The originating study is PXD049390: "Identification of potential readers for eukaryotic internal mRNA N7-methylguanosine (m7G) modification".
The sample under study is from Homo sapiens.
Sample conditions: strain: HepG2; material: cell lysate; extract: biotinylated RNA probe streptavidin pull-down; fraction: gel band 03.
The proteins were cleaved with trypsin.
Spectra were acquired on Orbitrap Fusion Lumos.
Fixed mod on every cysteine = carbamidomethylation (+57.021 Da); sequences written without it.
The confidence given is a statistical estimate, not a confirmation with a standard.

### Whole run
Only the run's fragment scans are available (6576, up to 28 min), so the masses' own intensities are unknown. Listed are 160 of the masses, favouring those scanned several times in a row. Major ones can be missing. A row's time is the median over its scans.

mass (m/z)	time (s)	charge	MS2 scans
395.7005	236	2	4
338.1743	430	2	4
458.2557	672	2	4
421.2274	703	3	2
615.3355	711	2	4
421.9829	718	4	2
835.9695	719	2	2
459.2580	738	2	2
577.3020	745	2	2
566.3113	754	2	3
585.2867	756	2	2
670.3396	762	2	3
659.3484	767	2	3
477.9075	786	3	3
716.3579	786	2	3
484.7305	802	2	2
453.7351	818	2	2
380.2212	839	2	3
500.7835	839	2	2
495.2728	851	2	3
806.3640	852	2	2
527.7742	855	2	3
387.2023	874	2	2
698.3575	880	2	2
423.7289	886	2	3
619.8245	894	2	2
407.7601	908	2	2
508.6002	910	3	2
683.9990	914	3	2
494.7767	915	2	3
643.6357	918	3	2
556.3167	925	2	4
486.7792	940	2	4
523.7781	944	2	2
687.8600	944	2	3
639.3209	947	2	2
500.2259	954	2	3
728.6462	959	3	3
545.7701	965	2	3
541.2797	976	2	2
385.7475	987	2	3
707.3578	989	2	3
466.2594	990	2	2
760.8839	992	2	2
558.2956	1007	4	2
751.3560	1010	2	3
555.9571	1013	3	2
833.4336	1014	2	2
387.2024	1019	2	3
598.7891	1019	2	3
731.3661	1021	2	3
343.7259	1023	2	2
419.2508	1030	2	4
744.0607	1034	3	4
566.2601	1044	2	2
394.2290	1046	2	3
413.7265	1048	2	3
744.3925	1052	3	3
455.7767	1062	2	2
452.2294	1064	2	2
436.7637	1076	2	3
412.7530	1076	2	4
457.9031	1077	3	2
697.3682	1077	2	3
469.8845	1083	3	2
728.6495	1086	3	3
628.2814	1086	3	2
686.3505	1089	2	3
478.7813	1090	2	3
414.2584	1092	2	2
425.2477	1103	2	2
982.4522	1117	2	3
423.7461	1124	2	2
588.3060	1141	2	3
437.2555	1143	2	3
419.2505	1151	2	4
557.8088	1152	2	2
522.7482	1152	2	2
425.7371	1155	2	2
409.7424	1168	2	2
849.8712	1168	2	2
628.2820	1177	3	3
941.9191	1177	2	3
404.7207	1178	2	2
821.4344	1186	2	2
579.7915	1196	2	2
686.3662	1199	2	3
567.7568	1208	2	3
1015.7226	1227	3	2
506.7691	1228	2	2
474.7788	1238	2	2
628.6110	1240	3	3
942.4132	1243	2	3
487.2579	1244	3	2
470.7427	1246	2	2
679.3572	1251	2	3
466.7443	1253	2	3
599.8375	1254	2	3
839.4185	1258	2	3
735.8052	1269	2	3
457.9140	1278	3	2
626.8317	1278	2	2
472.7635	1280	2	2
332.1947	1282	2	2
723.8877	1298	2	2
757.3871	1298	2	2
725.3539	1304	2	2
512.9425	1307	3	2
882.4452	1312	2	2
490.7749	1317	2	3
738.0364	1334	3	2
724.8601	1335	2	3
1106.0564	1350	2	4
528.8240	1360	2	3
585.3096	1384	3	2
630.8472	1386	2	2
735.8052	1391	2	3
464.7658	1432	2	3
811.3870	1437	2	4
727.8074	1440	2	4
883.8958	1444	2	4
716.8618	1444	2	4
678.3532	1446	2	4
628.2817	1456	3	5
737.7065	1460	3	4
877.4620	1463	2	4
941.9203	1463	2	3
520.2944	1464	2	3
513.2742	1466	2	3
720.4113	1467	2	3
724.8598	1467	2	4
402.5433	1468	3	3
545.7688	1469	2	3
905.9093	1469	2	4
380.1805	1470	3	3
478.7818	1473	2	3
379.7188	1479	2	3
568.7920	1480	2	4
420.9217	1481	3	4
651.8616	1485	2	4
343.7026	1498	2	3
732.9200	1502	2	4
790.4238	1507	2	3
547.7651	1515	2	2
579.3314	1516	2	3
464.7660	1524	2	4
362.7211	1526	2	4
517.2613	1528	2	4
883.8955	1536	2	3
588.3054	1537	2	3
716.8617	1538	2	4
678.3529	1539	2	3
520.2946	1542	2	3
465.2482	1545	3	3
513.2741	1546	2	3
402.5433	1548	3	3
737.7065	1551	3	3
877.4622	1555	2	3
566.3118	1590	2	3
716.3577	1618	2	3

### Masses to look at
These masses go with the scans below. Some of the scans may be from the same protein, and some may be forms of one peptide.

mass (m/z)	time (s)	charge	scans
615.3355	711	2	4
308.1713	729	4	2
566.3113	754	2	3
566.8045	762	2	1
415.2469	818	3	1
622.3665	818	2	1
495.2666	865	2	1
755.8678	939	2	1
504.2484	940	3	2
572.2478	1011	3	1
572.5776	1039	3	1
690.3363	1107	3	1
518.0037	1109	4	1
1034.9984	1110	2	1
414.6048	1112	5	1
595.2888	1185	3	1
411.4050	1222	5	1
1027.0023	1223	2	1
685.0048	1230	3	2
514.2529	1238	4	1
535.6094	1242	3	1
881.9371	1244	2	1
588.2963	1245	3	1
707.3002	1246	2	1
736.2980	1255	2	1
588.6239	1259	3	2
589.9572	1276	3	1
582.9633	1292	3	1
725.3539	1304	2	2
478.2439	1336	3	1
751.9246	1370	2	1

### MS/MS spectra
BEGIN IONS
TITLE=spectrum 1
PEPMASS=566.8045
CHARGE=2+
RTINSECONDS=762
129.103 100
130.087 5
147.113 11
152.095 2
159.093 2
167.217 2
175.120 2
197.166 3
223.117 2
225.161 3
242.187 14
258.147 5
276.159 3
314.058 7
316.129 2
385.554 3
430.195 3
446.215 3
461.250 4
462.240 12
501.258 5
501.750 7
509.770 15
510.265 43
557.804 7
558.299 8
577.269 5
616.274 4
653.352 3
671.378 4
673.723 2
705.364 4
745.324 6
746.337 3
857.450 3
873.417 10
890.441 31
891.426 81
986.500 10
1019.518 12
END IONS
Best hit: IKGEKDWQ[+0.9840]K
Chance of being right: 99%
Close rivals: none in contention
Labelled peaks: 129.103 [y1-H2O], 130.087 [y1-NH3], 147.113 [y1], 159.093 [W immonium], 225.161 [b2-NH3], 242.187 [b2], 258.147 [y2-H2O], 276.159 [y2], 316.129 [int WQ[+0.9840]], 430.195 [int GEKD], 446.215 [y7(2+)], 462.240 [y3], 501.258 [y8-H2O(2+)], 501.750 [y8-NH3(2+)], 510.265 [y8(2+)], 557.804 [precursor-H2O(2+)], 558.299 [precursor-NH3(2+)], 577.269 [y4], 653.352 [b6-H2O], 671.378 [b6], 705.364 [y5], 857.450 [b7], 873.417 [y7-H2O], 891.426 [y7], 986.500 [b8], 1019.518 [y8]

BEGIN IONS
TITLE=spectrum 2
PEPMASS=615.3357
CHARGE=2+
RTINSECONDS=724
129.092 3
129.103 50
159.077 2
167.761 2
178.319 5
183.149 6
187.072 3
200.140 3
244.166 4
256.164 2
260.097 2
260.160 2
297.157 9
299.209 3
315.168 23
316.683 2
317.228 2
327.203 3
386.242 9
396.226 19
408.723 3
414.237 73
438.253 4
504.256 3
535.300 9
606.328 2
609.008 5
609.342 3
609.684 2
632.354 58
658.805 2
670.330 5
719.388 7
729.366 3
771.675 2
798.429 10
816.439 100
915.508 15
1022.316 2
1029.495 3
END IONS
Best hit: DAKVPSPPPGHK
Chance of being right: 99%
Close rivals: none in contention
Labelled peaks: 129.103 [y1-H2O], 159.077 [a2], 187.072 [b2], 200.140 [int AK], 297.157 [b3-H2O], 299.209 [int AKV], 315.168 [b3], 316.683 [y6(2+)], 386.242 [a4], 396.226 [b4-H2O], 408.723 [y8(2+)], 414.237 [b4], 535.300 [y5], 606.328 [precursor-H2O(2+)], 632.354 [y6], 719.388 [y7], 798.429 [y8-H2O], 816.439 [y8], 915.508 [y9]

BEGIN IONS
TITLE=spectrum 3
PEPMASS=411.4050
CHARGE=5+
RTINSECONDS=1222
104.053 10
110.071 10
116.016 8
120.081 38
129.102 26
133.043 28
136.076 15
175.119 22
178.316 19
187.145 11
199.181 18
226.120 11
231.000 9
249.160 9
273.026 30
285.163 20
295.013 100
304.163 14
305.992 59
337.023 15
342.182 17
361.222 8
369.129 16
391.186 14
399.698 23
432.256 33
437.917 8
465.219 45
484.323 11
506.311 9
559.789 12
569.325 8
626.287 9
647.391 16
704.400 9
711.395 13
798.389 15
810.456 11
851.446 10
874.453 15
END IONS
Best hit: LLKEYGFCIMDNHKER
Chance of being right: 99%
Close rivals: none in contention
Labelled peaks: 104.053 [M immonium], 110.071 [H immonium], 120.081 [F immonium], 133.043 [C(cam) immonium], 136.076 [Y immonium], 175.119 [y1], 199.181 [a2], 285.163 [y4(2+)], 304.163 [y2], 342.182 [y5(2+)], 391.186 [y6-NH3(2+)], 399.698 [y6(2+)], 432.256 [y3], 465.219 [y7(2+)], 484.323 [b4], 569.325 [y4], 704.400 [b6], 798.389 [y6]

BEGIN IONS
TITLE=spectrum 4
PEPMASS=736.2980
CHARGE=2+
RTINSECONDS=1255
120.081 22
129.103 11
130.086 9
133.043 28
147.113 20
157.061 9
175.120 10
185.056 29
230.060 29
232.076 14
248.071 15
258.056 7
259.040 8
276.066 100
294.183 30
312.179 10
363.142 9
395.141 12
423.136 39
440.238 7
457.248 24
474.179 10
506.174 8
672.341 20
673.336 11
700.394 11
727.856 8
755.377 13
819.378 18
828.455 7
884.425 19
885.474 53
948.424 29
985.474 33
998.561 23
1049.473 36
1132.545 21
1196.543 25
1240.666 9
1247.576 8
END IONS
Best hit: CDFTQ[+0.9840]M[+15.9949]SQYFK
Chance of being right: 98%
Close rivals: none in contention
Labelled peaks: 120.081 [F immonium], 129.103 [y1-H2O], 130.086 [y1-NH3], 133.043 [a1], 147.113 [y1], 248.071 [a2], 258.056 [b2-H2O], 276.066 [b2], 294.183 [y2], 395.141 [a3], 423.136 [b3], 457.248 [y3], 506.174 [b4-H2O], 672.341 [y5], 755.377 [y6-CH4SO], 819.378 [y6], 884.425 [y7-CH4SO], 948.424 [y7], 985.474 [y8-CH4SO], 1049.473 [y8], 1132.545 [y9-CH4SO], 1196.543 [y9], 1247.576 [y10-CH4SO]

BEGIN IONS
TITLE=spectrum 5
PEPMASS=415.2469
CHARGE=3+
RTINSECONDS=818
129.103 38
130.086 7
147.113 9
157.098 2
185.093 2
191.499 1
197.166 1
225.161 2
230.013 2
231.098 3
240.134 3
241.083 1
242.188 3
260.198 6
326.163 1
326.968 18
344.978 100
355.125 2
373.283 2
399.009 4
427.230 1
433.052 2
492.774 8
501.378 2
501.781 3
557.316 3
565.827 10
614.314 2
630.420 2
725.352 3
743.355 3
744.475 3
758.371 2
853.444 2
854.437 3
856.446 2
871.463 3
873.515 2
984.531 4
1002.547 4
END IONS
Best hit: IKEENEKLLK
Chance of being right: 99%
Close rivals: none in contention
Labelled peaks: 129.103 [y1-H2O], 130.086 [y1-NH3], 147.113 [y1], 225.161 [b2-NH3], 242.188 [b2], 260.198 [y2], 373.283 [y3], 427.230 [b7-H2O(2+)], 492.774 [b8(2+)], 501.378 [y4], 501.781 [y8(2+)], 557.316 [y9-NH3(2+)], 565.827 [y9(2+)], 614.314 [b5], 630.420 [y5], 725.352 [b6-H2O], 743.355 [b6], 744.475 [y6], 853.444 [b7-H2O], 854.437 [b7-NH3], 871.463 [b7], 873.515 [y7], 984.531 [b8], 1002.547 [y8]

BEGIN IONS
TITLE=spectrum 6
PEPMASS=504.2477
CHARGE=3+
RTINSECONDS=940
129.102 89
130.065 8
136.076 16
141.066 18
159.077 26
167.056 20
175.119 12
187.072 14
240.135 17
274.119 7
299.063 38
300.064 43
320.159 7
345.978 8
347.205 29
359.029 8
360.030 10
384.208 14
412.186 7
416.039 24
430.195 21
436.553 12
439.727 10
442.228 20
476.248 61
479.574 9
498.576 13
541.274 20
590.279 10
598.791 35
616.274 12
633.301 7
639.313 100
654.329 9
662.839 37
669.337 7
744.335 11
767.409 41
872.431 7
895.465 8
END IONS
Best hit: GEKDWQKYETAR
Chance of being right: 99%
Close rivals: none in contention
Labelled peaks: 136.076 [Y immonium], 159.077 [a2], 175.119 [y1], 187.072 [b2], 320.159 [y5(2+)], 347.205 [y3], 384.208 [y6(2+)], 412.186 [b4-H2O], 430.195 [b4], 439.727 [y7-NH3(2+)], 442.228 [y10(3+)], 476.248 [y4], 498.576 [precursor-NH3(3+)], 541.274 [y8(2+)], 590.279 [y9-NH3(2+)], 598.791 [y9(2+)], 616.274 [b5], 633.301 [b10(2+)], 639.313 [y5], 654.329 [y10-NH3(2+)], 662.839 [y10(2+)], 744.335 [b6], 767.409 [y6], 872.431 [b7], 895.465 [y7]

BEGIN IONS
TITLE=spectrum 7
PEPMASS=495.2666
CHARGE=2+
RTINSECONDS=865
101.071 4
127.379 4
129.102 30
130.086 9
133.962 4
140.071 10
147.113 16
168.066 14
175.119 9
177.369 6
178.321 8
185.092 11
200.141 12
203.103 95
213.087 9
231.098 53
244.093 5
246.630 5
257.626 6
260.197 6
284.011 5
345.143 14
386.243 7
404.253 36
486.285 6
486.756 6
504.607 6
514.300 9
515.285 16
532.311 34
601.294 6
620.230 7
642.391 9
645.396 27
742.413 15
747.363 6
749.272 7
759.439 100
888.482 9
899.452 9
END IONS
Best hit: TENIQGSIK
Chance of being right: 99%
Close rivals: none in contention
Labelled peaks: 101.071 [Q immonium], 129.102 [y1-H2O], 130.086 [y1-NH3], 147.113 [y1], 203.103 [a2], 213.087 [b2-H2O], 231.098 [b2], 244.093 [int EN], 260.197 [y2], 345.143 [b3], 386.243 [y4-H2O], 404.253 [y4], 486.756 [precursor-NH3(2+)], 514.300 [y5-H2O], 515.285 [y5-NH3], 532.311 [y5], 645.396 [y6], 742.413 [y7-NH3], 759.439 [y7], 888.482 [y8]

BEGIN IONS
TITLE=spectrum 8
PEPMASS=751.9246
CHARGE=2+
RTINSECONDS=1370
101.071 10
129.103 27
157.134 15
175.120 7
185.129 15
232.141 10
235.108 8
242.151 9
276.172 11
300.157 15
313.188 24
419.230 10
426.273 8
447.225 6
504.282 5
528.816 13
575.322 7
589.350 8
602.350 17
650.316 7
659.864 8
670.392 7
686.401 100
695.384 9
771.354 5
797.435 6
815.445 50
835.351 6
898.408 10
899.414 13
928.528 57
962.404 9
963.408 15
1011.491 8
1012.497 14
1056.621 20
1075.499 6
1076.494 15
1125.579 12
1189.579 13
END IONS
Best hit: IAN[+0.9840]FKIEPPGLFR
Chance of being right: 99%
Close rivals: none in contention
Labelled peaks: 157.134 [a2], 175.120 [y1], 185.129 [b2], 276.172 [int FK], 300.157 [b3], 419.230 [a4], 447.225 [b4], 504.282 [int N[+0.9840]FKI], 528.816 [y9(2+)], 575.322 [b5], 589.350 [y5], 602.350 [y10(2+)], 659.864 [y11(2+)], 670.392 [b6-H2O], 686.401 [y6], 695.384 [y12(2+)], 797.435 [y7-H2O], 815.445 [y7], 928.528 [y8], 1056.621 [y9]

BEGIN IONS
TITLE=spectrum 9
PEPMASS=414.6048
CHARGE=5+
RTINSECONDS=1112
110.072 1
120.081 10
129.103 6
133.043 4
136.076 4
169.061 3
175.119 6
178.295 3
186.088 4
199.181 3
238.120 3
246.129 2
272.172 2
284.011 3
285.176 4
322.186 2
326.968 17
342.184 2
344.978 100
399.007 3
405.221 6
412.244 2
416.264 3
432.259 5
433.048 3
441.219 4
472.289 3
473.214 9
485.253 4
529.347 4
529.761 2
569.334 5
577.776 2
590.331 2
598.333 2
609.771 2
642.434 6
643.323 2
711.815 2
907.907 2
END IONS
Compared with scan 3, this peptide measures about 16.00 Da heavier. Recurring here: scan 3's y1, y3 and y5(2+). Moved by the same mass, divided by the ion's charge: scan 3's y7(2+) to 473.214.
Best hit: LLKEYGFCIM[+15.9949]DNHKER
Chance of being right: 90%
Close rivals: none in contention
Labelled peaks: 110.072 [H immonium], 120.081 [F immonium], 133.043 [C(cam) immonium], 136.076 [Y immonium], 175.119 [y1], 199.181 [a2], 342.184 [y5(2+)], 432.259 [y3], 441.219 [y7-CH4SO(2+)], 473.214 [y7(2+)], 529.761 [y8(2+)], 577.776 [y9-CH4SO(2+)], 609.771 [y9(2+)], 711.815 [y11(2+)]

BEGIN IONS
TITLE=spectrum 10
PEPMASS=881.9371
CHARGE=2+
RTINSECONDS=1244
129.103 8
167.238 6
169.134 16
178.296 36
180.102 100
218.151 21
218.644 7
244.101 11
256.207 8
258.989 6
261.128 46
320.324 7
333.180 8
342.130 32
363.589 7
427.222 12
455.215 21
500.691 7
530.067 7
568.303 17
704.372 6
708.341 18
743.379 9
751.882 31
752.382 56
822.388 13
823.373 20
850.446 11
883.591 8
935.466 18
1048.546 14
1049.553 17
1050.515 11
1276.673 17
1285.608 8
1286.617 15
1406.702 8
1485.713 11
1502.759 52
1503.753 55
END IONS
Best hit: IM[+15.9949]PEDIIINCSKDAK
Chance of being right: 99%
Close rivals: none in contention
Labelled peaks: 129.103 [y1-H2O], 218.151 [y2], 261.128 [b2], 333.180 [y3], 342.130 [int PED], 455.215 [int PEDI], 568.303 [int PEDII], 708.341 [y6], 743.379 [y13-NH3(2+)], 751.882 [y13(2+)], 752.382 [y13(2+) isotope], 822.388 [y7], 935.466 [y8], 1048.546 [y9], 1049.553 [y9 isotope], 1276.673 [y11], 1485.713 [y13-NH3], 1502.759 [y13], 1503.753 [y13 isotope]

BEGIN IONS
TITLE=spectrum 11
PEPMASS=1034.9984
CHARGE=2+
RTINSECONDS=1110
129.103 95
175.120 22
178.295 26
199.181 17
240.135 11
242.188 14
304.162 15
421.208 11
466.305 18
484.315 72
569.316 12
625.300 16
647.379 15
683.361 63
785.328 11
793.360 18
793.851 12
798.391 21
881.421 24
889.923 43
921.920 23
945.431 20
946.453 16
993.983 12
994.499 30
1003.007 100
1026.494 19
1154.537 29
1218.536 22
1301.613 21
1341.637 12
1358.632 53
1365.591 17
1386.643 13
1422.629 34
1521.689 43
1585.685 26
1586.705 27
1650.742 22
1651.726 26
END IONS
Against scan 3, this peptide measures about 15.99 Da heavier. Shared peaks include that scan's b4, y1, y2, y4 and y6.
Best hit: LLKEYGFCIM[+15.9949]DNHKER
Chance of being right: 99%
Close rivals: none in contention
Labelled peaks: 175.120 [y1], 199.181 [a2], 242.188 [int LK], 304.162 [y2], 421.208 [int KEY], 466.305 [b4-H2O], 484.315 [b4], 569.316 [y4], 647.379 [b5], 683.361 [y5], 793.360 [y12(2+)], 798.391 [y6], 881.421 [y7-CH4SO], 889.923 [y14-CH4SO(2+)], 921.920 [y14(2+)], 945.431 [y7], 1003.007 [precursor-CH4SO(2+)], 1026.494 [precursor-NH3(2+)], 1154.537 [y9-CH4SO], 1218.536 [y9], 1301.613 [y10-CH4SO], 1358.632 [y11-CH4SO], 1365.591 [y10], 1386.643 [b11], 1422.629 [y11], 1521.689 [y12-CH4SO], 1585.685 [y12], 1650.742 [y13-CH4SO]

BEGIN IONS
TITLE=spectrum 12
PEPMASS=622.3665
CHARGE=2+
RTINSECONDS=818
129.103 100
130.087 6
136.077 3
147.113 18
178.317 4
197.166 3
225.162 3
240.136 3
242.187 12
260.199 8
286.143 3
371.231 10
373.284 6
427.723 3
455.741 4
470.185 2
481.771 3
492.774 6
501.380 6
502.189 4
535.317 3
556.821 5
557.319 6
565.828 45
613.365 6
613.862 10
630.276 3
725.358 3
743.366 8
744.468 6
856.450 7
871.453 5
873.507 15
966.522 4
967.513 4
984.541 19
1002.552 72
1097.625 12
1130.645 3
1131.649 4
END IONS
The same neutral mass as scan 5, at another charge and at about the same time. Shared peaks include scan 5's y1, y2, y3, y4, y6, y7, y8 and y9(2+).
Best hit: IKEENEKLLK
Chance of being right: 99%
Close rivals: none in contention
Labelled peaks: 129.103 [y1-H2O], 130.087 [y1-NH3], 147.113 [y1], 225.162 [b2-NH3], 242.187 [b2], 260.199 [y2], 371.231 [b3], 373.284 [y3], 427.723 [b7-NH3(2+)], 492.774 [b8(2+)], 501.380 [y4], 556.821 [y9-H2O(2+)], 557.319 [y9-NH3(2+)], 565.828 [y9(2+)], 613.365 [precursor-H2O(2+)], 613.862 [precursor-NH3(2+)], 725.358 [b6-H2O], 743.366 [b6], 744.468 [y6], 871.453 [b7], 873.507 [y7], 966.522 [b8-H2O], 967.513 [b8-NH3], 984.541 [b8], 1002.552 [y8], 1097.625 [b9], 1130.645 [y9], 1131.649 [y9 isotope]

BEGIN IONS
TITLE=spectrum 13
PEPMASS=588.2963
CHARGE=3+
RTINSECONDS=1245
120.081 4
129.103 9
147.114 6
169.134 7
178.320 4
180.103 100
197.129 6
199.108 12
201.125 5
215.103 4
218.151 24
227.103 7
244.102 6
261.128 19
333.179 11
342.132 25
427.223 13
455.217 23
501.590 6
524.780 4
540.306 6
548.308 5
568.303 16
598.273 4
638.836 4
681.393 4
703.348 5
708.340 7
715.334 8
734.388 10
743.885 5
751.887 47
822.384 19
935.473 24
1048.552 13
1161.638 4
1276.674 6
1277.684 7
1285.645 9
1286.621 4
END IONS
The same neutral mass as scan 10, in a different charge state and at about the same time. Recurring here: that scan's y2, y3, y6, y7, y8, y9, y11 and y13(2+).
Best hit: IM[+15.9949]PEDIIINCSKDAK
Chance of being right: 99%
Close rivals: none in contention
Labelled peaks: 129.103 [y1-H2O], 147.114 [y1], 197.129 [b2-CH4SO], 199.108 [int PE-CO], 201.125 [y2-NH3], 218.151 [y2], 227.103 [int PE], 261.128 [b2], 333.179 [y3], 342.132 [int PED], 455.217 [int PEDI], 501.590 [y13(3+)], 524.780 [y9(2+)], 548.308 [y5], 568.303 [int PEDII], 638.836 [y11(2+)], 708.340 [y6], 715.334 [b6], 751.887 [y13(2+)], 822.384 [y7], 935.473 [y8], 1048.552 [y9], 1161.638 [y10], 1276.674 [y11], 1277.684 [y11 isotope]

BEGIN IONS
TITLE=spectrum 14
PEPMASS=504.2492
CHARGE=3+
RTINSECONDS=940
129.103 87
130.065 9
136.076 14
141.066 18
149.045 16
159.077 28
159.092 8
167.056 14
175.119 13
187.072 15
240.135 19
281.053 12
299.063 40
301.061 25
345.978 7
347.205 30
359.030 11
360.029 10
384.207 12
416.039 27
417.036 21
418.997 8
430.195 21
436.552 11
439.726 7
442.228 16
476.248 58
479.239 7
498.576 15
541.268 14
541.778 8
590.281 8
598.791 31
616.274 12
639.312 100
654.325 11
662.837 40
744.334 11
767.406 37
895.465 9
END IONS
The same precursor as scan 6 and at about the same time. Recurring here: that scan's y4, y5, y6, y6(2+), y7, y9(2+), y10(2+) and y10(3+).
Best hit: GEKDWQKYETAR
Chance of being right: 99%
Close rivals: none in contention
Labelled peaks: 136.076 [Y immonium], 159.077 [a2], 159.092 [W immonium], 175.119 [y1], 187.072 [b2], 347.205 [y3], 384.207 [y6(2+)], 430.195 [b4], 439.726 [y7-NH3(2+)], 442.228 [y10(3+)], 476.248 [y4], 498.576 [precursor-NH3(3+)], 590.281 [y9-NH3(2+)], 598.791 [y9(2+)], 616.274 [b5], 639.312 [y5], 654.325 [y10-NH3(2+)], 662.837 [y10(2+)], 744.334 [b6], 767.406 [y6], 895.465 [y7]

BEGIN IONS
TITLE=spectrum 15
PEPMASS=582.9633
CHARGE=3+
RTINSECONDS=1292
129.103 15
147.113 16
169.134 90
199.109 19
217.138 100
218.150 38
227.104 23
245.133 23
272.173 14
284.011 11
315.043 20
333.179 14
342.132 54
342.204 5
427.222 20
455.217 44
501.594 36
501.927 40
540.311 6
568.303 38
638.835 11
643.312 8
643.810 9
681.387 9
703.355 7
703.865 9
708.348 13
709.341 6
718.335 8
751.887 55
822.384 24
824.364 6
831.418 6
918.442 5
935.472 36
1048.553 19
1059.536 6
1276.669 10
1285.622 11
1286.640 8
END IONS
Relative to scan 10, this peptide measures about 15.99 Da lighter. Shared peaks include scan 10's y2, y3, y6, y7, y8, y9, y11 and y13(2+). Moved by the same mass: that scan's b2 to 245.133.
Best hit: IMPEDIIINCSKDAK
Chance of being right: 99%
Close rivals: none in contention
Labelled peaks: 129.103 [y1-H2O], 147.113 [y1], 199.109 [int PE-CO], 217.138 [a2], 218.150 [y2], 227.104 [int PE], 245.133 [b2], 333.179 [y3], 342.132 [int PED], 342.204 [int DII], 455.217 [int PEDI], 501.594 [y13(3+)], 501.927 [y13(3+) isotope], 568.303 [int PEDII], 638.835 [y11(2+)], 681.387 [int PEDIII], 703.355 [y12(2+)], 708.348 [y6], 751.887 [y13(2+)], 822.384 [y7], 918.442 [y8-NH3], 935.472 [y8], 1048.553 [y9], 1276.669 [y11], 1286.640 [b11]

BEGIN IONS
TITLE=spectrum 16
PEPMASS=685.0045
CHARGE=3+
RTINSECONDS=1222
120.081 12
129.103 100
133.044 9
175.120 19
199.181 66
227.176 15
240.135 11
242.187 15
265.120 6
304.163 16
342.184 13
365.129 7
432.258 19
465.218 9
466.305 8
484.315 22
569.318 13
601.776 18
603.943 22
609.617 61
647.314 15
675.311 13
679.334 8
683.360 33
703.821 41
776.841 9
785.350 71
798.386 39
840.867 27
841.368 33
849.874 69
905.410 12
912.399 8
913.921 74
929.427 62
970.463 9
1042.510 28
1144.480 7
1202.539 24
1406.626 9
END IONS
The same neutral mass as scan 3, at another charge and at about the same time. Shared peaks include that scan's b4, y1, y2, y3, y4, y5(2+), y6 and y7(2+).
Best hit: LLKEYGFCIMDNHKER
Chance of being right: 99%
Close rivals: none in contention
Labelled peaks: 120.081 [F immonium], 133.044 [C(cam) immonium], 175.120 [y1], 199.181 [a2], 227.176 [b2], 242.187 [int LK], 304.163 [y2], 342.184 [y5(2+)], 365.129 [int GFC], 432.258 [y3], 465.218 [y7(2+)], 466.305 [b4-H2O], 484.315 [b4], 569.318 [y4], 601.776 [y9(2+)], 609.617 [y14(3+)], 647.314 [y15(3+)], 675.311 [y10(2+)], 679.334 [precursor-NH3(3+)], 683.360 [y5], 703.821 [y11(2+)], 776.841 [y12-NH3(2+)], 785.350 [y12(2+)], 798.386 [y6], 840.867 [y13-H2O(2+)], 841.368 [y13-NH3(2+)], 849.874 [y13(2+)], 905.410 [y14-NH3(2+)], 912.399 [y7-NH3], 913.921 [y14(2+)], 929.427 [y7], 970.463 [y15(2+)], 1042.510 [y8], 1202.539 [y9], 1406.626 [y11]

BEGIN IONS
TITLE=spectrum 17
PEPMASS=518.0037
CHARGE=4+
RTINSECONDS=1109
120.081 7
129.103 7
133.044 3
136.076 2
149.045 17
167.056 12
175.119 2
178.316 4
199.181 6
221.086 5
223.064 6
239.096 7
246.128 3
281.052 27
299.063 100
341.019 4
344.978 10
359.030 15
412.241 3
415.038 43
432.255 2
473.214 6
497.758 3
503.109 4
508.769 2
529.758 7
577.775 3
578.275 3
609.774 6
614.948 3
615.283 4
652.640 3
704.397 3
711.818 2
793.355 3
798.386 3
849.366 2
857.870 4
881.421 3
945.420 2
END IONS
Same neutral mass as scan 9, at another charge and at about the same time. Shared peaks include that scan's y1, y3, y7(2+), y8(2+), y9(2+) and y11(2+).
Best hit: LLKEYGFCIM[+15.9949]DNHKER
Chance of being right: 99%
Close rivals: none in contention
Labelled peaks: 120.081 [F immonium], 133.044 [C(cam) immonium], 136.076 [Y immonium], 175.119 [y1], 199.181 [a2], 432.255 [y3], 473.214 [y7(2+)], 497.758 [y8-CH4SO(2+)], 529.758 [y8(2+)], 577.775 [y9-CH4SO(2+)], 578.275 [y9-CH4SO(2+) isotope], 609.774 [y9(2+)], 614.948 [y14(3+)], 615.283 [y14(3+) isotope], 652.640 [y15(3+)], 704.397 [b6], 711.818 [y11(2+)], 793.355 [y12(2+)], 798.386 [y6], 849.366 [y13-NH3(2+)], 857.870 [y13(2+)], 881.421 [y7-CH4SO], 945.420 [y7]

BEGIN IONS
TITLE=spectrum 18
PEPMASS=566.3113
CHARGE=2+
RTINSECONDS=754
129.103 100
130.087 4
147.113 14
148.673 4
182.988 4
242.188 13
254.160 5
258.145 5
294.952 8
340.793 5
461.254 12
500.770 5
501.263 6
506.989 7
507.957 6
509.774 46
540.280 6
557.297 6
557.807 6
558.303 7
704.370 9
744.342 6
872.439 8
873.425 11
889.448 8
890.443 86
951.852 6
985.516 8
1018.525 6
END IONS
Compared with scan 1, the neutral mass is about 0.99 Da lighter. Recurring here: scan 1's b2 and y1. Shifted by that mass: scan 1's b8 to 985.516, y3 to 461.254, y5 to 704.370, y7 to 890.443, y8 to 1018.525.
Best hit: IKGEKDWQK
Chance of being right: 95%
Close rivals: none in contention
Labelled peaks: 129.103 [y1-H2O], 130.087 [y1-NH3], 147.113 [y1], 242.188 [b2], 258.145 [y2-NH3], 461.254 [y3], 500.770 [y8-H2O(2+)], 501.263 [y8-NH3(2+)], 509.774 [y8(2+)], 557.807 [precursor-NH3(2+)], 558.303 [precursor-NH3(2+) isotope], 704.370 [y5], 872.439 [y7-H2O], 873.425 [y7-NH3], 890.443 [y7], 985.516 [b8], 1018.525 [y8]

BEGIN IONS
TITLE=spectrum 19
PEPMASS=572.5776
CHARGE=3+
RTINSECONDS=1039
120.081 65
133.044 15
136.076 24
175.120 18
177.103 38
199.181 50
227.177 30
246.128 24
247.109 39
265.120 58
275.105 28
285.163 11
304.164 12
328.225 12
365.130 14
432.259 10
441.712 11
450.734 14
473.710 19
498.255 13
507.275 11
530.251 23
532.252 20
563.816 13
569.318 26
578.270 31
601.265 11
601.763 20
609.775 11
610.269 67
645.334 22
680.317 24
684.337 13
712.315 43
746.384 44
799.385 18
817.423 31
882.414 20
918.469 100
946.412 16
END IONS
Relative to scan 11, the neutral mass is about 353.27 Da lighter. The peaks in common include scan 11's y1, y2 and y4.
Best hit: EYGFCIM[+15.9949]DN[+0.9840]HKER
Chance of being right: 99%
Close rivals: none in contention
Labelled peaks: 120.081 [F immonium], 133.044 [C(cam) immonium], 136.076 [Y immonium], 175.120 [y1], 265.120 [a2], 275.105 [b2-H2O], 285.163 [y4(2+)], 304.164 [y2], 365.130 [int GFC], 432.259 [y3], 441.712 [y7-CH4SO(2+)], 473.710 [y7(2+)], 498.255 [y8-CH4SO(2+)], 530.251 [y8(2+)], 569.318 [y4], 578.270 [y9-CH4SO(2+)], 601.265 [y9-H2O(2+)], 610.269 [y9(2+)], 680.317 [y11-CH4SO(2+)], 712.315 [y11(2+)], 882.414 [y7-CH4SO], 946.412 [y7]

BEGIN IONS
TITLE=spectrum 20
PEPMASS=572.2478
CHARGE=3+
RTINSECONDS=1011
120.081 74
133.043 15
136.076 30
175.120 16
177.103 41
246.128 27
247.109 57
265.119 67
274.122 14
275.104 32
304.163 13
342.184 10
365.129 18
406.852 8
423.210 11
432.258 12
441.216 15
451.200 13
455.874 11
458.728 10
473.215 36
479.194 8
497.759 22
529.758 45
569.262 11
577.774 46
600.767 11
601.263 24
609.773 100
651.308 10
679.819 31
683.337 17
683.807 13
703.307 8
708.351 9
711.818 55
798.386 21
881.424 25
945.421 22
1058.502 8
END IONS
Compared with scan 19, this peptide measures about 0.99 Da lighter. Recurring here: scan 19's y1, y2 and y3. Shifted by that mass, divided by the ion's charge: scan 19's y7 to 945.421, y7(2+) to 473.215, y8(2+) to 529.758, y9(2+) to 609.773, y11(2+) to 711.818.
Best hit: EYGFCIM[+15.9949]DNHKER
Chance of being right: 99%
Close rivals: none in contention
Labelled peaks: 120.081 [F immonium], 133.043 [C(cam) immonium], 136.076 [Y immonium], 175.120 [y1], 246.128 [int CI-CO], 265.119 [a2], 274.122 [int CI], 275.104 [b2-H2O], 304.163 [y2], 342.184 [y5(2+)], 365.129 [int GFC], 432.258 [y3], 441.216 [y7-CH4SO(2+)], 455.874 [y10(3+)], 473.215 [y7(2+)], 479.194 [b4-H2O], 497.759 [y8-CH4SO(2+)], 529.758 [y8(2+)], 577.774 [y9-CH4SO(2+)], 600.767 [y9-H2O(2+)], 601.263 [y9-NH3(2+)], 609.773 [y9(2+)], 679.819 [y11-CH4SO(2+)], 703.307 [y11-NH3(2+)], 711.818 [y11(2+)], 798.386 [y6], 881.424 [y7-CH4SO], 945.421 [y7], 1058.502 [y8]

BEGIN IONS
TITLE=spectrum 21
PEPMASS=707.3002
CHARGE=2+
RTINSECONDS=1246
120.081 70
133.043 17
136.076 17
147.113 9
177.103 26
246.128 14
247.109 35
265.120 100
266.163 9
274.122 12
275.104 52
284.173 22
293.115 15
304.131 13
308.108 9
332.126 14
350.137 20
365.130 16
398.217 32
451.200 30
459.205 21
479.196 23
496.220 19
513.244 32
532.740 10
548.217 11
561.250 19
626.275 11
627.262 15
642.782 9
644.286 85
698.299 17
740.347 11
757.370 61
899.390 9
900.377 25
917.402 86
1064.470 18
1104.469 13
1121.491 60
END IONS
Compared with scan 20, this peptide measures about 301.14 Da lighter. Moved by the same mass, divided by the ion's charge: scan 20's y7 to 644.286 (y5 here), y8 to 757.370 (y6 here), y9(2+) to 459.205 (y7(2+) here), y11(2+) to 561.250 (y9(2+) here).
Best hit: EYGFCIMDNHK
Chance of being right: 99%
Close rivals: none in contention
Labelled peaks: 120.081 [F immonium], 133.043 [C(cam) immonium], 136.076 [Y immonium], 147.113 [y1], 246.128 [int CI-CO], 265.120 [a2], 266.163 [y2-H2O], 274.122 [int CI], 275.104 [b2-H2O], 284.173 [y2], 293.115 [b2], 308.108 [int FC], 332.126 [b3-H2O], 350.137 [b3], 365.130 [int GFC], 398.217 [y3], 459.205 [y7(2+)], 479.196 [b4-H2O], 496.220 [y4-NH3], 513.244 [y4], 532.740 [y8(2+)], 561.250 [y9(2+)], 626.275 [y5-H2O], 627.262 [y5-NH3], 642.782 [y10(2+)], 644.286 [y5], 698.299 [precursor-H2O(2+)], 740.347 [y6-NH3], 757.370 [y6], 899.390 [y7-H2O], 900.377 [y7-NH3], 917.402 [y7], 1064.470 [y8], 1104.469 [y9-NH3], 1121.491 [y9]

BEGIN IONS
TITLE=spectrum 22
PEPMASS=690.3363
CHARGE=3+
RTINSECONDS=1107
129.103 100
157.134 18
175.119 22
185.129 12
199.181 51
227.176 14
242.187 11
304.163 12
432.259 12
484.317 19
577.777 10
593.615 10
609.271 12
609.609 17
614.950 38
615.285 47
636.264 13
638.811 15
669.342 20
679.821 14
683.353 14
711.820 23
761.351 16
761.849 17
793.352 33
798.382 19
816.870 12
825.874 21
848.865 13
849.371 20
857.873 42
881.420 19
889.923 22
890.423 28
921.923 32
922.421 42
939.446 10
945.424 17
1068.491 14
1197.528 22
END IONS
The same neutral mass as scan 9, at another charge and at about the same time. Shared peaks include that scan's y1, y3 and y11(2+).
Best hit: LLKEYGFCIM[+15.9949]DNHKER
Chance of being right: 99%
Close rivals: none in contention
Labelled peaks: 175.119 [y1], 199.181 [a2], 227.176 [b2], 304.163 [y2], 432.259 [y3], 484.317 [b4], 614.950 [y14(3+)], 615.285 [y14(3+) isotope], 679.821 [y11-CH4SO(2+)], 711.820 [y11(2+)], 761.351 [y12-CH4SO(2+)], 761.849 [y12-CH4SO(2+) isotope], 793.352 [y12(2+)], 798.382 [y6], 825.874 [y13-CH4SO(2+)], 848.865 [y13-H2O(2+)], 849.371 [y13-H2O(2+) isotope], 857.873 [y13(2+)], 889.923 [y14-CH4SO(2+)], 890.423 [y14-CH4SO(2+) isotope], 921.923 [y14(2+)], 922.421 [y14(2+) isotope], 945.424 [y7]

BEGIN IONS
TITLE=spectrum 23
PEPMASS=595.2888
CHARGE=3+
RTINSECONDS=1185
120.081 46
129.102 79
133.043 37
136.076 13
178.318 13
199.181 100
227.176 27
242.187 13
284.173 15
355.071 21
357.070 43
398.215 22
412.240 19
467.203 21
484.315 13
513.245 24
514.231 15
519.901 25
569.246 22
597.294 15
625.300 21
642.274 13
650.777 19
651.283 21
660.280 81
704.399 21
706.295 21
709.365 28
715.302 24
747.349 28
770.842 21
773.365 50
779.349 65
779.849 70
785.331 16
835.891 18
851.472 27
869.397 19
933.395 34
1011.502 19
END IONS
Compared with scan 11, this peptide measures about 285.14 Da lighter. Shared peaks include scan 11's b4. Shifted by that mass: scan 11's y4 to 284.173 (y2 here), y5 to 398.215 (y3 here), y6 to 513.245 (y4 here), y7 to 660.280 (y5 here), y9 to 933.395 (y7 here).
Best hit: LLKEYGFCIM[+15.9949]DNHK
Chance of being right: 99%
Close rivals: none in contention
Labelled peaks: 120.081 [F immonium], 129.102 [y1-H2O], 133.043 [C(cam) immonium], 136.076 [Y immonium], 199.181 [a2], 227.176 [b2], 242.187 [int LK], 284.173 [y2], 398.215 [y3], 467.203 [y7(2+)], 484.315 [b4], 513.245 [y4], 519.901 [y12(3+)], 569.246 [y9(2+)], 642.274 [y5-H2O], 650.777 [y10(2+)], 651.283 [y10(2+) isotope], 660.280 [y5], 704.399 [b6], 706.295 [y11-H2O(2+)], 709.365 [y6-CH4SO], 715.302 [y11(2+)], 747.349 [y12-CH4SO(2+)], 770.842 [y12-NH3(2+)], 773.365 [y6], 779.349 [y12(2+)], 779.849 [y12(2+) isotope], 835.891 [y13(2+)], 851.472 [b7], 869.397 [y7-CH4SO], 933.395 [y7], 1011.502 [b8]

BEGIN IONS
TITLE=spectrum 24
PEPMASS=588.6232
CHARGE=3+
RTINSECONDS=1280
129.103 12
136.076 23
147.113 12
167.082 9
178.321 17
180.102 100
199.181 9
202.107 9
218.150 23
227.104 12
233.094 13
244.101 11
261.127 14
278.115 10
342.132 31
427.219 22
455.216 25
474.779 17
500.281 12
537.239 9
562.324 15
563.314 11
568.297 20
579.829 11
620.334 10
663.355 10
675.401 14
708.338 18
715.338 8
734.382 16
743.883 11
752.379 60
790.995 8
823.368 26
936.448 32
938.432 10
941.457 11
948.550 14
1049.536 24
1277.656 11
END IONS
Compared with scan 13, this peptide measures about 0.98 Da heavier. The peaks in common include scan 13's b2, b6, y1, y2 and y6. Shifted by that mass, divided by the ion's charge: that scan's y7 to 823.368, y8 to 936.448, y9 to 1049.536, y11 to 1277.656, y13(2+) to 752.379.
Best hit: IM[+15.9949]PEDIIIN[+0.9840]CSKDAK
Chance of being right: 99%
Close rivals: none in contention
Labelled peaks: 129.103 [y1-H2O], 147.113 [y1], 218.150 [y2], 261.127 [b2], 342.132 [int PED], 455.216 [int PEDI], 568.297 [int PEDII], 708.338 [y6], 715.338 [b6], 752.379 [y13(2+)], 823.368 [y7], 936.448 [y8], 1049.536 [y9], 1277.656 [y11]

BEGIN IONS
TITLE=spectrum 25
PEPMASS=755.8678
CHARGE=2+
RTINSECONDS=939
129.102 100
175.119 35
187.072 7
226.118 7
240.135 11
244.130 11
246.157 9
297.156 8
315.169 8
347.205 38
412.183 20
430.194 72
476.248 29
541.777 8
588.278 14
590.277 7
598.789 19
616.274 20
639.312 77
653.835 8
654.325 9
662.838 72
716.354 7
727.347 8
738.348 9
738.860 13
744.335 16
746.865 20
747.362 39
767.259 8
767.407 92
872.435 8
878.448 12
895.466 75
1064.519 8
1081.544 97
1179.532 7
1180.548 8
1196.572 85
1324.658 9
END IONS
Same neutral mass as scan 6, at another charge and at about the same time. The peaks in common include scan 6's y1, y3, y4, y5, y6, y7, y9(2+) and y10(2+).
Best hit: GEKDWQKYETAR
Chance of being right: 99%
Close rivals: none in contention
Labelled peaks: 175.119 [y1], 187.072 [b2], 244.130 [int KD], 246.157 [y2], 297.156 [b3-H2O], 315.169 [b3], 347.205 [y3], 412.183 [b4-H2O], 430.194 [b4], 476.248 [y4], 588.278 [a5], 590.277 [y9-NH3(2+)], 598.789 [y9(2+)], 616.274 [b5], 639.312 [y5], 653.835 [y10-H2O(2+)], 654.325 [y10-NH3(2+)], 662.838 [y10(2+)], 744.335 [b6], 746.865 [precursor-H2O(2+)], 747.362 [precursor-NH3(2+)], 767.407 [y6], 872.435 [b7], 895.466 [y7], 1064.519 [y8-NH3], 1081.544 [y8], 1196.572 [y9], 1324.658 [y10]

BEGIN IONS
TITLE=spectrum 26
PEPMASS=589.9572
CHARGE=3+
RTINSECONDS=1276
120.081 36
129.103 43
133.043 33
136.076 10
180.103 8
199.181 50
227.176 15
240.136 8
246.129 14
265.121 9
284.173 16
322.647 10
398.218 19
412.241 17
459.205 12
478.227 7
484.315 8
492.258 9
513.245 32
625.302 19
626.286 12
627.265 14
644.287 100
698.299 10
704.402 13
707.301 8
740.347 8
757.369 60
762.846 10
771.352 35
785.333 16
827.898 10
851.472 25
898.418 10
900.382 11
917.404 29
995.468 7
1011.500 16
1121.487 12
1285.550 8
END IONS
Compared with scan 23, this peptide measures about 15.99 Da lighter. Recurring here: scan 23's b2, b4, b6, b7, b8, y2, y3 and y4. Moved by the same mass, divided by the ion's charge: that scan's y5 to 644.287, y6 to 757.369, y7 to 917.404, y7(2+) to 459.205, y11(2+) to 707.301.
Best hit: LLKEYGFCIMDNHK
Chance of being right: 99%
Close rivals: none in contention
Labelled peaks: 120.081 [F immonium], 129.103 [y1-H2O], 133.043 [C(cam) immonium], 136.076 [Y immonium], 199.181 [a2], 227.176 [b2], 284.173 [y2], 322.647 [y5(2+)], 398.218 [y3], 459.205 [y7(2+)], 484.315 [b4], 513.245 [y4], 627.265 [y5-NH3], 644.287 [y5], 698.299 [y11-H2O(2+)], 704.402 [b6], 707.301 [y11(2+)], 740.347 [y6-NH3], 757.369 [y6], 762.846 [y12-NH3(2+)], 771.352 [y12(2+)], 827.898 [y13(2+)], 851.472 [b7], 900.382 [y7-NH3], 917.404 [y7], 1011.500 [b8], 1121.487 [y9]

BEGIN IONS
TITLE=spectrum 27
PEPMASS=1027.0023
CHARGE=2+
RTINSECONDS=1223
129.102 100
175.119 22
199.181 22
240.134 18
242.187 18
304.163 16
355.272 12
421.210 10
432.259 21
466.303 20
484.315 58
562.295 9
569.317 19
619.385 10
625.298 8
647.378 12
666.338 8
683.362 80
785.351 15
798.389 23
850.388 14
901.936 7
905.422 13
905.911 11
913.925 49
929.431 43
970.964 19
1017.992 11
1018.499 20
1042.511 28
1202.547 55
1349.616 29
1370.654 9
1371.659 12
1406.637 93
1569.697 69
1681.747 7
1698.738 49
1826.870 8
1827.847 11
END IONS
Same neutral mass as scan 3, at another charge and at about the same time. Shared peaks include scan 3's b4, y1, y2, y3, y4 and y6.
Best hit: LLKEYGFCIMDNHKER
Chance of being right: 99%
Close rivals: none in contention
Labelled peaks: 175.119 [y1], 199.181 [a2], 242.187 [int LK], 304.163 [y2], 355.272 [b3], 421.210 [int KEY], 432.259 [y3], 466.303 [b4-H2O], 484.315 [b4], 569.317 [y4], 619.385 [a5], 647.378 [b5], 666.338 [y5-NH3], 683.362 [y5], 785.351 [y12(2+)], 798.389 [y6], 913.925 [y14(2+)], 929.431 [y7], 1018.499 [precursor-NH3(2+)], 1042.511 [y8], 1202.547 [y9], 1349.616 [y10], 1370.654 [b11], 1371.659 [b11 isotope], 1406.637 [y11], 1569.697 [y12], 1698.738 [y13]

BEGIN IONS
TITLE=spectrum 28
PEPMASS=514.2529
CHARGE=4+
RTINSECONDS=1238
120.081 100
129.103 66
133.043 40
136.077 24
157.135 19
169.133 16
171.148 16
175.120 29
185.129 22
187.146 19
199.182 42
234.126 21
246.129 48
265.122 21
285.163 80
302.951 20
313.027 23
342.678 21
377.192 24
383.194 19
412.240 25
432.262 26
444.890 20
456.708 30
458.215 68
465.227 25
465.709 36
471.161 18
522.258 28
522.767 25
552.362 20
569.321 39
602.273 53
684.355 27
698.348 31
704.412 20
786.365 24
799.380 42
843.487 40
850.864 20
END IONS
Against scan 16, the neutral mass is about 0.99 Da heavier. The peaks in common include that scan's y1, y3 and y4. Moved by the same mass, divided by the ion's charge: scan 16's y5 to 684.355, y5(2+) to 342.678, y6 to 799.380, y7(2+) to 465.709, y9(2+) to 602.273.
Best hit: LLKEYGFCIMDN[+0.9840]HKER
Chance of being right: 99%
Close rivals: none in contention
Labelled peaks: 120.081 [F immonium], 133.043 [C(cam) immonium], 136.077 [Y immonium], 169.133 [b3-H2O(2+)], 175.120 [y1], 199.182 [a2], 285.163 [y4(2+)], 342.678 [y5(2+)], 432.262 [y3], 456.708 [y7-H2O(2+)], 465.709 [y7(2+)], 522.258 [y8(2+)], 569.321 [y4], 602.273 [y9(2+)], 684.355 [y5], 704.412 [b6], 799.380 [y6]

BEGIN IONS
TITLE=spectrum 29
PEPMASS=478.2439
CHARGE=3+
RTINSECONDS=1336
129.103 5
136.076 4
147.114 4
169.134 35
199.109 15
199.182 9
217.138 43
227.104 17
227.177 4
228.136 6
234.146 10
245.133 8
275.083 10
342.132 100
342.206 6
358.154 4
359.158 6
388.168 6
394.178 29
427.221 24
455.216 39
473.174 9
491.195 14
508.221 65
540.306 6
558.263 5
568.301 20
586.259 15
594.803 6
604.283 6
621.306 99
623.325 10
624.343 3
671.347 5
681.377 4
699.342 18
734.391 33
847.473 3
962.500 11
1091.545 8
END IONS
Against scan 15, the neutral mass is about 314.16 Da lighter. Recurring here: that scan's b2 and y1. Moved by the same mass, divided by the ion's charge: scan 15's y7 to 508.221 (y4 here), y8 to 621.306 (y5 here), y9 to 734.391 (y6 here), y11 to 962.500 (y8 here), y13(2+) to 594.803 (y10(2+) here).
Best hit: IMPEDIIINCSK
Chance of being right: 99%
Close rivals: none in contention
Labelled peaks: 129.103 [y1-H2O], 147.114 [y1], 199.109 [int PE-CO], 199.182 [int II-CO], 217.138 [a2], 227.104 [int PE], 227.177 [int II], 228.136 [int IN], 234.146 [y2], 245.133 [b2], 275.083 [int NC], 342.132 [int PED], 342.206 [int DII], 388.168 [int INC], 394.178 [y3], 455.216 [int PEDI], 473.174 [int MPED], 491.195 [y4-NH3], 508.221 [y4], 558.263 [a5], 568.301 [int PEDII], 586.259 [b5], 594.803 [y10(2+)], 604.283 [y5-NH3], 621.306 [y5], 671.347 [a6], 699.342 [b6], 734.391 [y6], 847.473 [y7], 962.500 [y8], 1091.545 [y9]

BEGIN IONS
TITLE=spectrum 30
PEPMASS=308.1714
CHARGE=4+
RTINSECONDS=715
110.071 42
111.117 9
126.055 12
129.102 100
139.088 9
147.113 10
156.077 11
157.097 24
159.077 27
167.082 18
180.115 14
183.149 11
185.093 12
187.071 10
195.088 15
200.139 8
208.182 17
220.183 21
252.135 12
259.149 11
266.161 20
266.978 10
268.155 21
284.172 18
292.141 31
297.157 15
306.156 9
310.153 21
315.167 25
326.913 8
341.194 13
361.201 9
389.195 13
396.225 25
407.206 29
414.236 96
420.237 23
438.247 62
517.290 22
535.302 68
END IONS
The same neutral mass as scan 2, in a different charge state and at about the same time. Shared peaks include scan 2's b2, b3, b4 and y5.
Best hit: DAKVPSPPPGHK
Chance of being right: 99%
Close rivals: none in contention
Labelled peaks: 110.071 [H immonium], 129.102 [y1-H2O], 147.113 [y1], 157.097 [int PS-CO], 159.077 [a2], 167.082 [int PS-H2O], 185.093 [int PS], 187.071 [b2], 195.088 [int GH], 200.139 [int AK], 252.135 [int PPG], 266.161 [y2-H2O], 268.155 [y5(2+)], 284.172 [y2], 292.141 [int PGH], 297.157 [b3-H2O], 315.167 [b3], 341.194 [y3], 389.195 [int PPGH], 396.225 [b4-H2O], 414.236 [b4], 420.237 [y4-H2O], 438.247 [y4], 535.302 [y5]

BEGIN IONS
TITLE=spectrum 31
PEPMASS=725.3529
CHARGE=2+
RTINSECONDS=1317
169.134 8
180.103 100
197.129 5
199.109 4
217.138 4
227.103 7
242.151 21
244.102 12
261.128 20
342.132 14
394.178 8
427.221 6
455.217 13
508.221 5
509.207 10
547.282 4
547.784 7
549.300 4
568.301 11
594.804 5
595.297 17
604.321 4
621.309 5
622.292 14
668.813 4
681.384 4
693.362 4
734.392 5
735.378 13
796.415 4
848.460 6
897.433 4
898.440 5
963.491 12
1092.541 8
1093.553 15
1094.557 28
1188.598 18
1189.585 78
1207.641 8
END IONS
Against scan 24, this peptide measures about 314.16 Da lighter. The peaks in common include scan 24's b2. Moved by the same mass: scan 24's y6 to 394.178 (y3 here), y7 to 509.207 (y4 here), y8 to 622.292 (y5 here), y9 to 735.378 (y6 here), y11 to 963.491 (y8 here).
Best hit: IM[+15.9949]PEDIIIN[+0.9840]CSK
Chance of being right: 95%
Close rivals: none in contention
Labelled peaks: 197.129 [b2-CH4SO], 261.128 [b2], 342.132 [int PED], 394.178 [y3], 455.217 [int PEDI], 509.207 [y4], 568.301 [int PEDII], 595.297 [y10(2+)], 622.292 [y5], 668.813 [y11(2+)], 681.384 [int PEDIII], 693.362 [precursor-CH4SO(2+)], 735.378 [y6], 848.460 [y7], 963.491 [y8], 1092.541 [y9], 1189.585 [y10]

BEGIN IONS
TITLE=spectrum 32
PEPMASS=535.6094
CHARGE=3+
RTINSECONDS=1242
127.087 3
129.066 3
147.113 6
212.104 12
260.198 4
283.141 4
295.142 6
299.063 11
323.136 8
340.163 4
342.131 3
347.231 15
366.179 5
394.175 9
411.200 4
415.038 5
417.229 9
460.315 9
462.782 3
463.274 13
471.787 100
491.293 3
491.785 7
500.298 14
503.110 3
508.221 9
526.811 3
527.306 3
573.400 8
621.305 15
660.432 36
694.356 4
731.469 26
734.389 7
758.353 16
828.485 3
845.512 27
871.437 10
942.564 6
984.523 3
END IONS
Compared with scan 29, the neutral mass is about 172.10 Da heavier. The peaks in common include that scan's y1, y3, y4, y5 and y6. Shifted by that mass: that scan's b2 to 417.229 (b3 here), b5 to 758.353 (b6 here), b6 to 871.437 (b7 here).
Best hit: RIM[+15.9949]PEDIIINCSK
Chance of being right: 99%
Close rivals: none in contention
Labelled peaks: 127.087 [b2-NH3(2+)], 147.113 [y1], 394.175 [y3], 417.229 [b3], 508.221 [y4], 621.305 [y5], 694.356 [b6-CH4SO], 734.389 [y6], 758.353 [b6], 871.437 [b7], 984.523 [b8]
Probable co-eluting peptide: AGPNASIISLK, charge 2, m/z 535.81; its peaks: 129.066 [b2], 260.198 [y2], 340.163 [b4], 347.231 [y3], 411.200 [b5], 460.315 [y4], 573.400 [y5], 660.432 [y6], 731.469 [y7], 845.512 [y8], 942.564 [y9]

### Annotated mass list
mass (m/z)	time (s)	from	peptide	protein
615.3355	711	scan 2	DAKVPSPPPGHK	TOP1
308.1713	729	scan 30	DAKVPSPPPGHK	TOP1
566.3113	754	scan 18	IKGEKDWQK	TOP1
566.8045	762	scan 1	IKGEKDWQ[+0.9840]K	TOP1
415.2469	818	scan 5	IKEENEKLLK	TOP1
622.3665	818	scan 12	IKEENEKLLK	TOP1
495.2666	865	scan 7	TENIQGSIK	TOP1
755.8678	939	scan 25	GEKDWQKYETAR	TOP1
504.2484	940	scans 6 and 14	GEKDWQKYETAR	TOP1
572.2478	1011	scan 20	EYGFCIM[+15.9949]DNHKER	TOP1
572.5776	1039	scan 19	EYGFCIM[+15.9949]DN[+0.9840]HKER	TOP1
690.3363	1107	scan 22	LLKEYGFCIM[+15.9949]DNHKER	TOP1
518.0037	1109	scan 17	LLKEYGFCIM[+15.9949]DNHKER	TOP1
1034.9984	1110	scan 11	LLKEYGFCIM[+15.9949]DNHKER	TOP1
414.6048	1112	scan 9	LLKEYGFCIM[+15.9949]DNHKER	TOP1
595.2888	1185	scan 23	LLKEYGFCIM[+15.9949]DNHK	TOP1
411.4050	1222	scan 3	LLKEYGFCIMDNHKER	TOP1
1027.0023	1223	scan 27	LLKEYGFCIMDNHKER	TOP1
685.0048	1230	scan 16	LLKEYGFCIMDNHKER	TOP1
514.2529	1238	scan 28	LLKEYGFCIMDN[+0.9840]HKER	TOP1
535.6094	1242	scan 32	RIM[+15.9949]PEDIIINCSK	TOP1
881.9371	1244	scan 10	IM[+15.9949]PEDIIINCSKDAK	TOP1
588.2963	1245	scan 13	IM[+15.9949]PEDIIINCSKDAK	TOP1
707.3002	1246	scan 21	EYGFCIMDNHK	TOP1
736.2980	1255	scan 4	CDFTQ[+0.9840]M[+15.9949]SQYFK	TOP1
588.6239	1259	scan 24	IM[+15.9949]PEDIIIN[+0.9840]CSKDAK	TOP1
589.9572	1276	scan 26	LLKEYGFCIMDNHK	TOP1
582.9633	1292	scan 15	IMPEDIIINCSKDAK	TOP1
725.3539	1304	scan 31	IM[+15.9949]PEDIIIN[+0.9840]CSK	TOP1
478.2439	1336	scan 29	IMPEDIIINCSK	TOP1
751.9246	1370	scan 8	IAN[+0.9840]FKIEPPGLFR	TOP1

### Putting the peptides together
- Scans 1, 2, 3, 4, 5, 6, 7, 8, 9, 10, 11, 12, 13, 14, 15, 16, 17, 18, 19, 20, 21, 22, 23, 24, 25, 26, 27, 28, 29, 30, 31 and 32: 14 peptides of DNA topoisomerase 1 (TOP1, P11387). These scans cover residues 300-310, 327-362, 376-400, 417-425 and 435-448 of its 765 residues.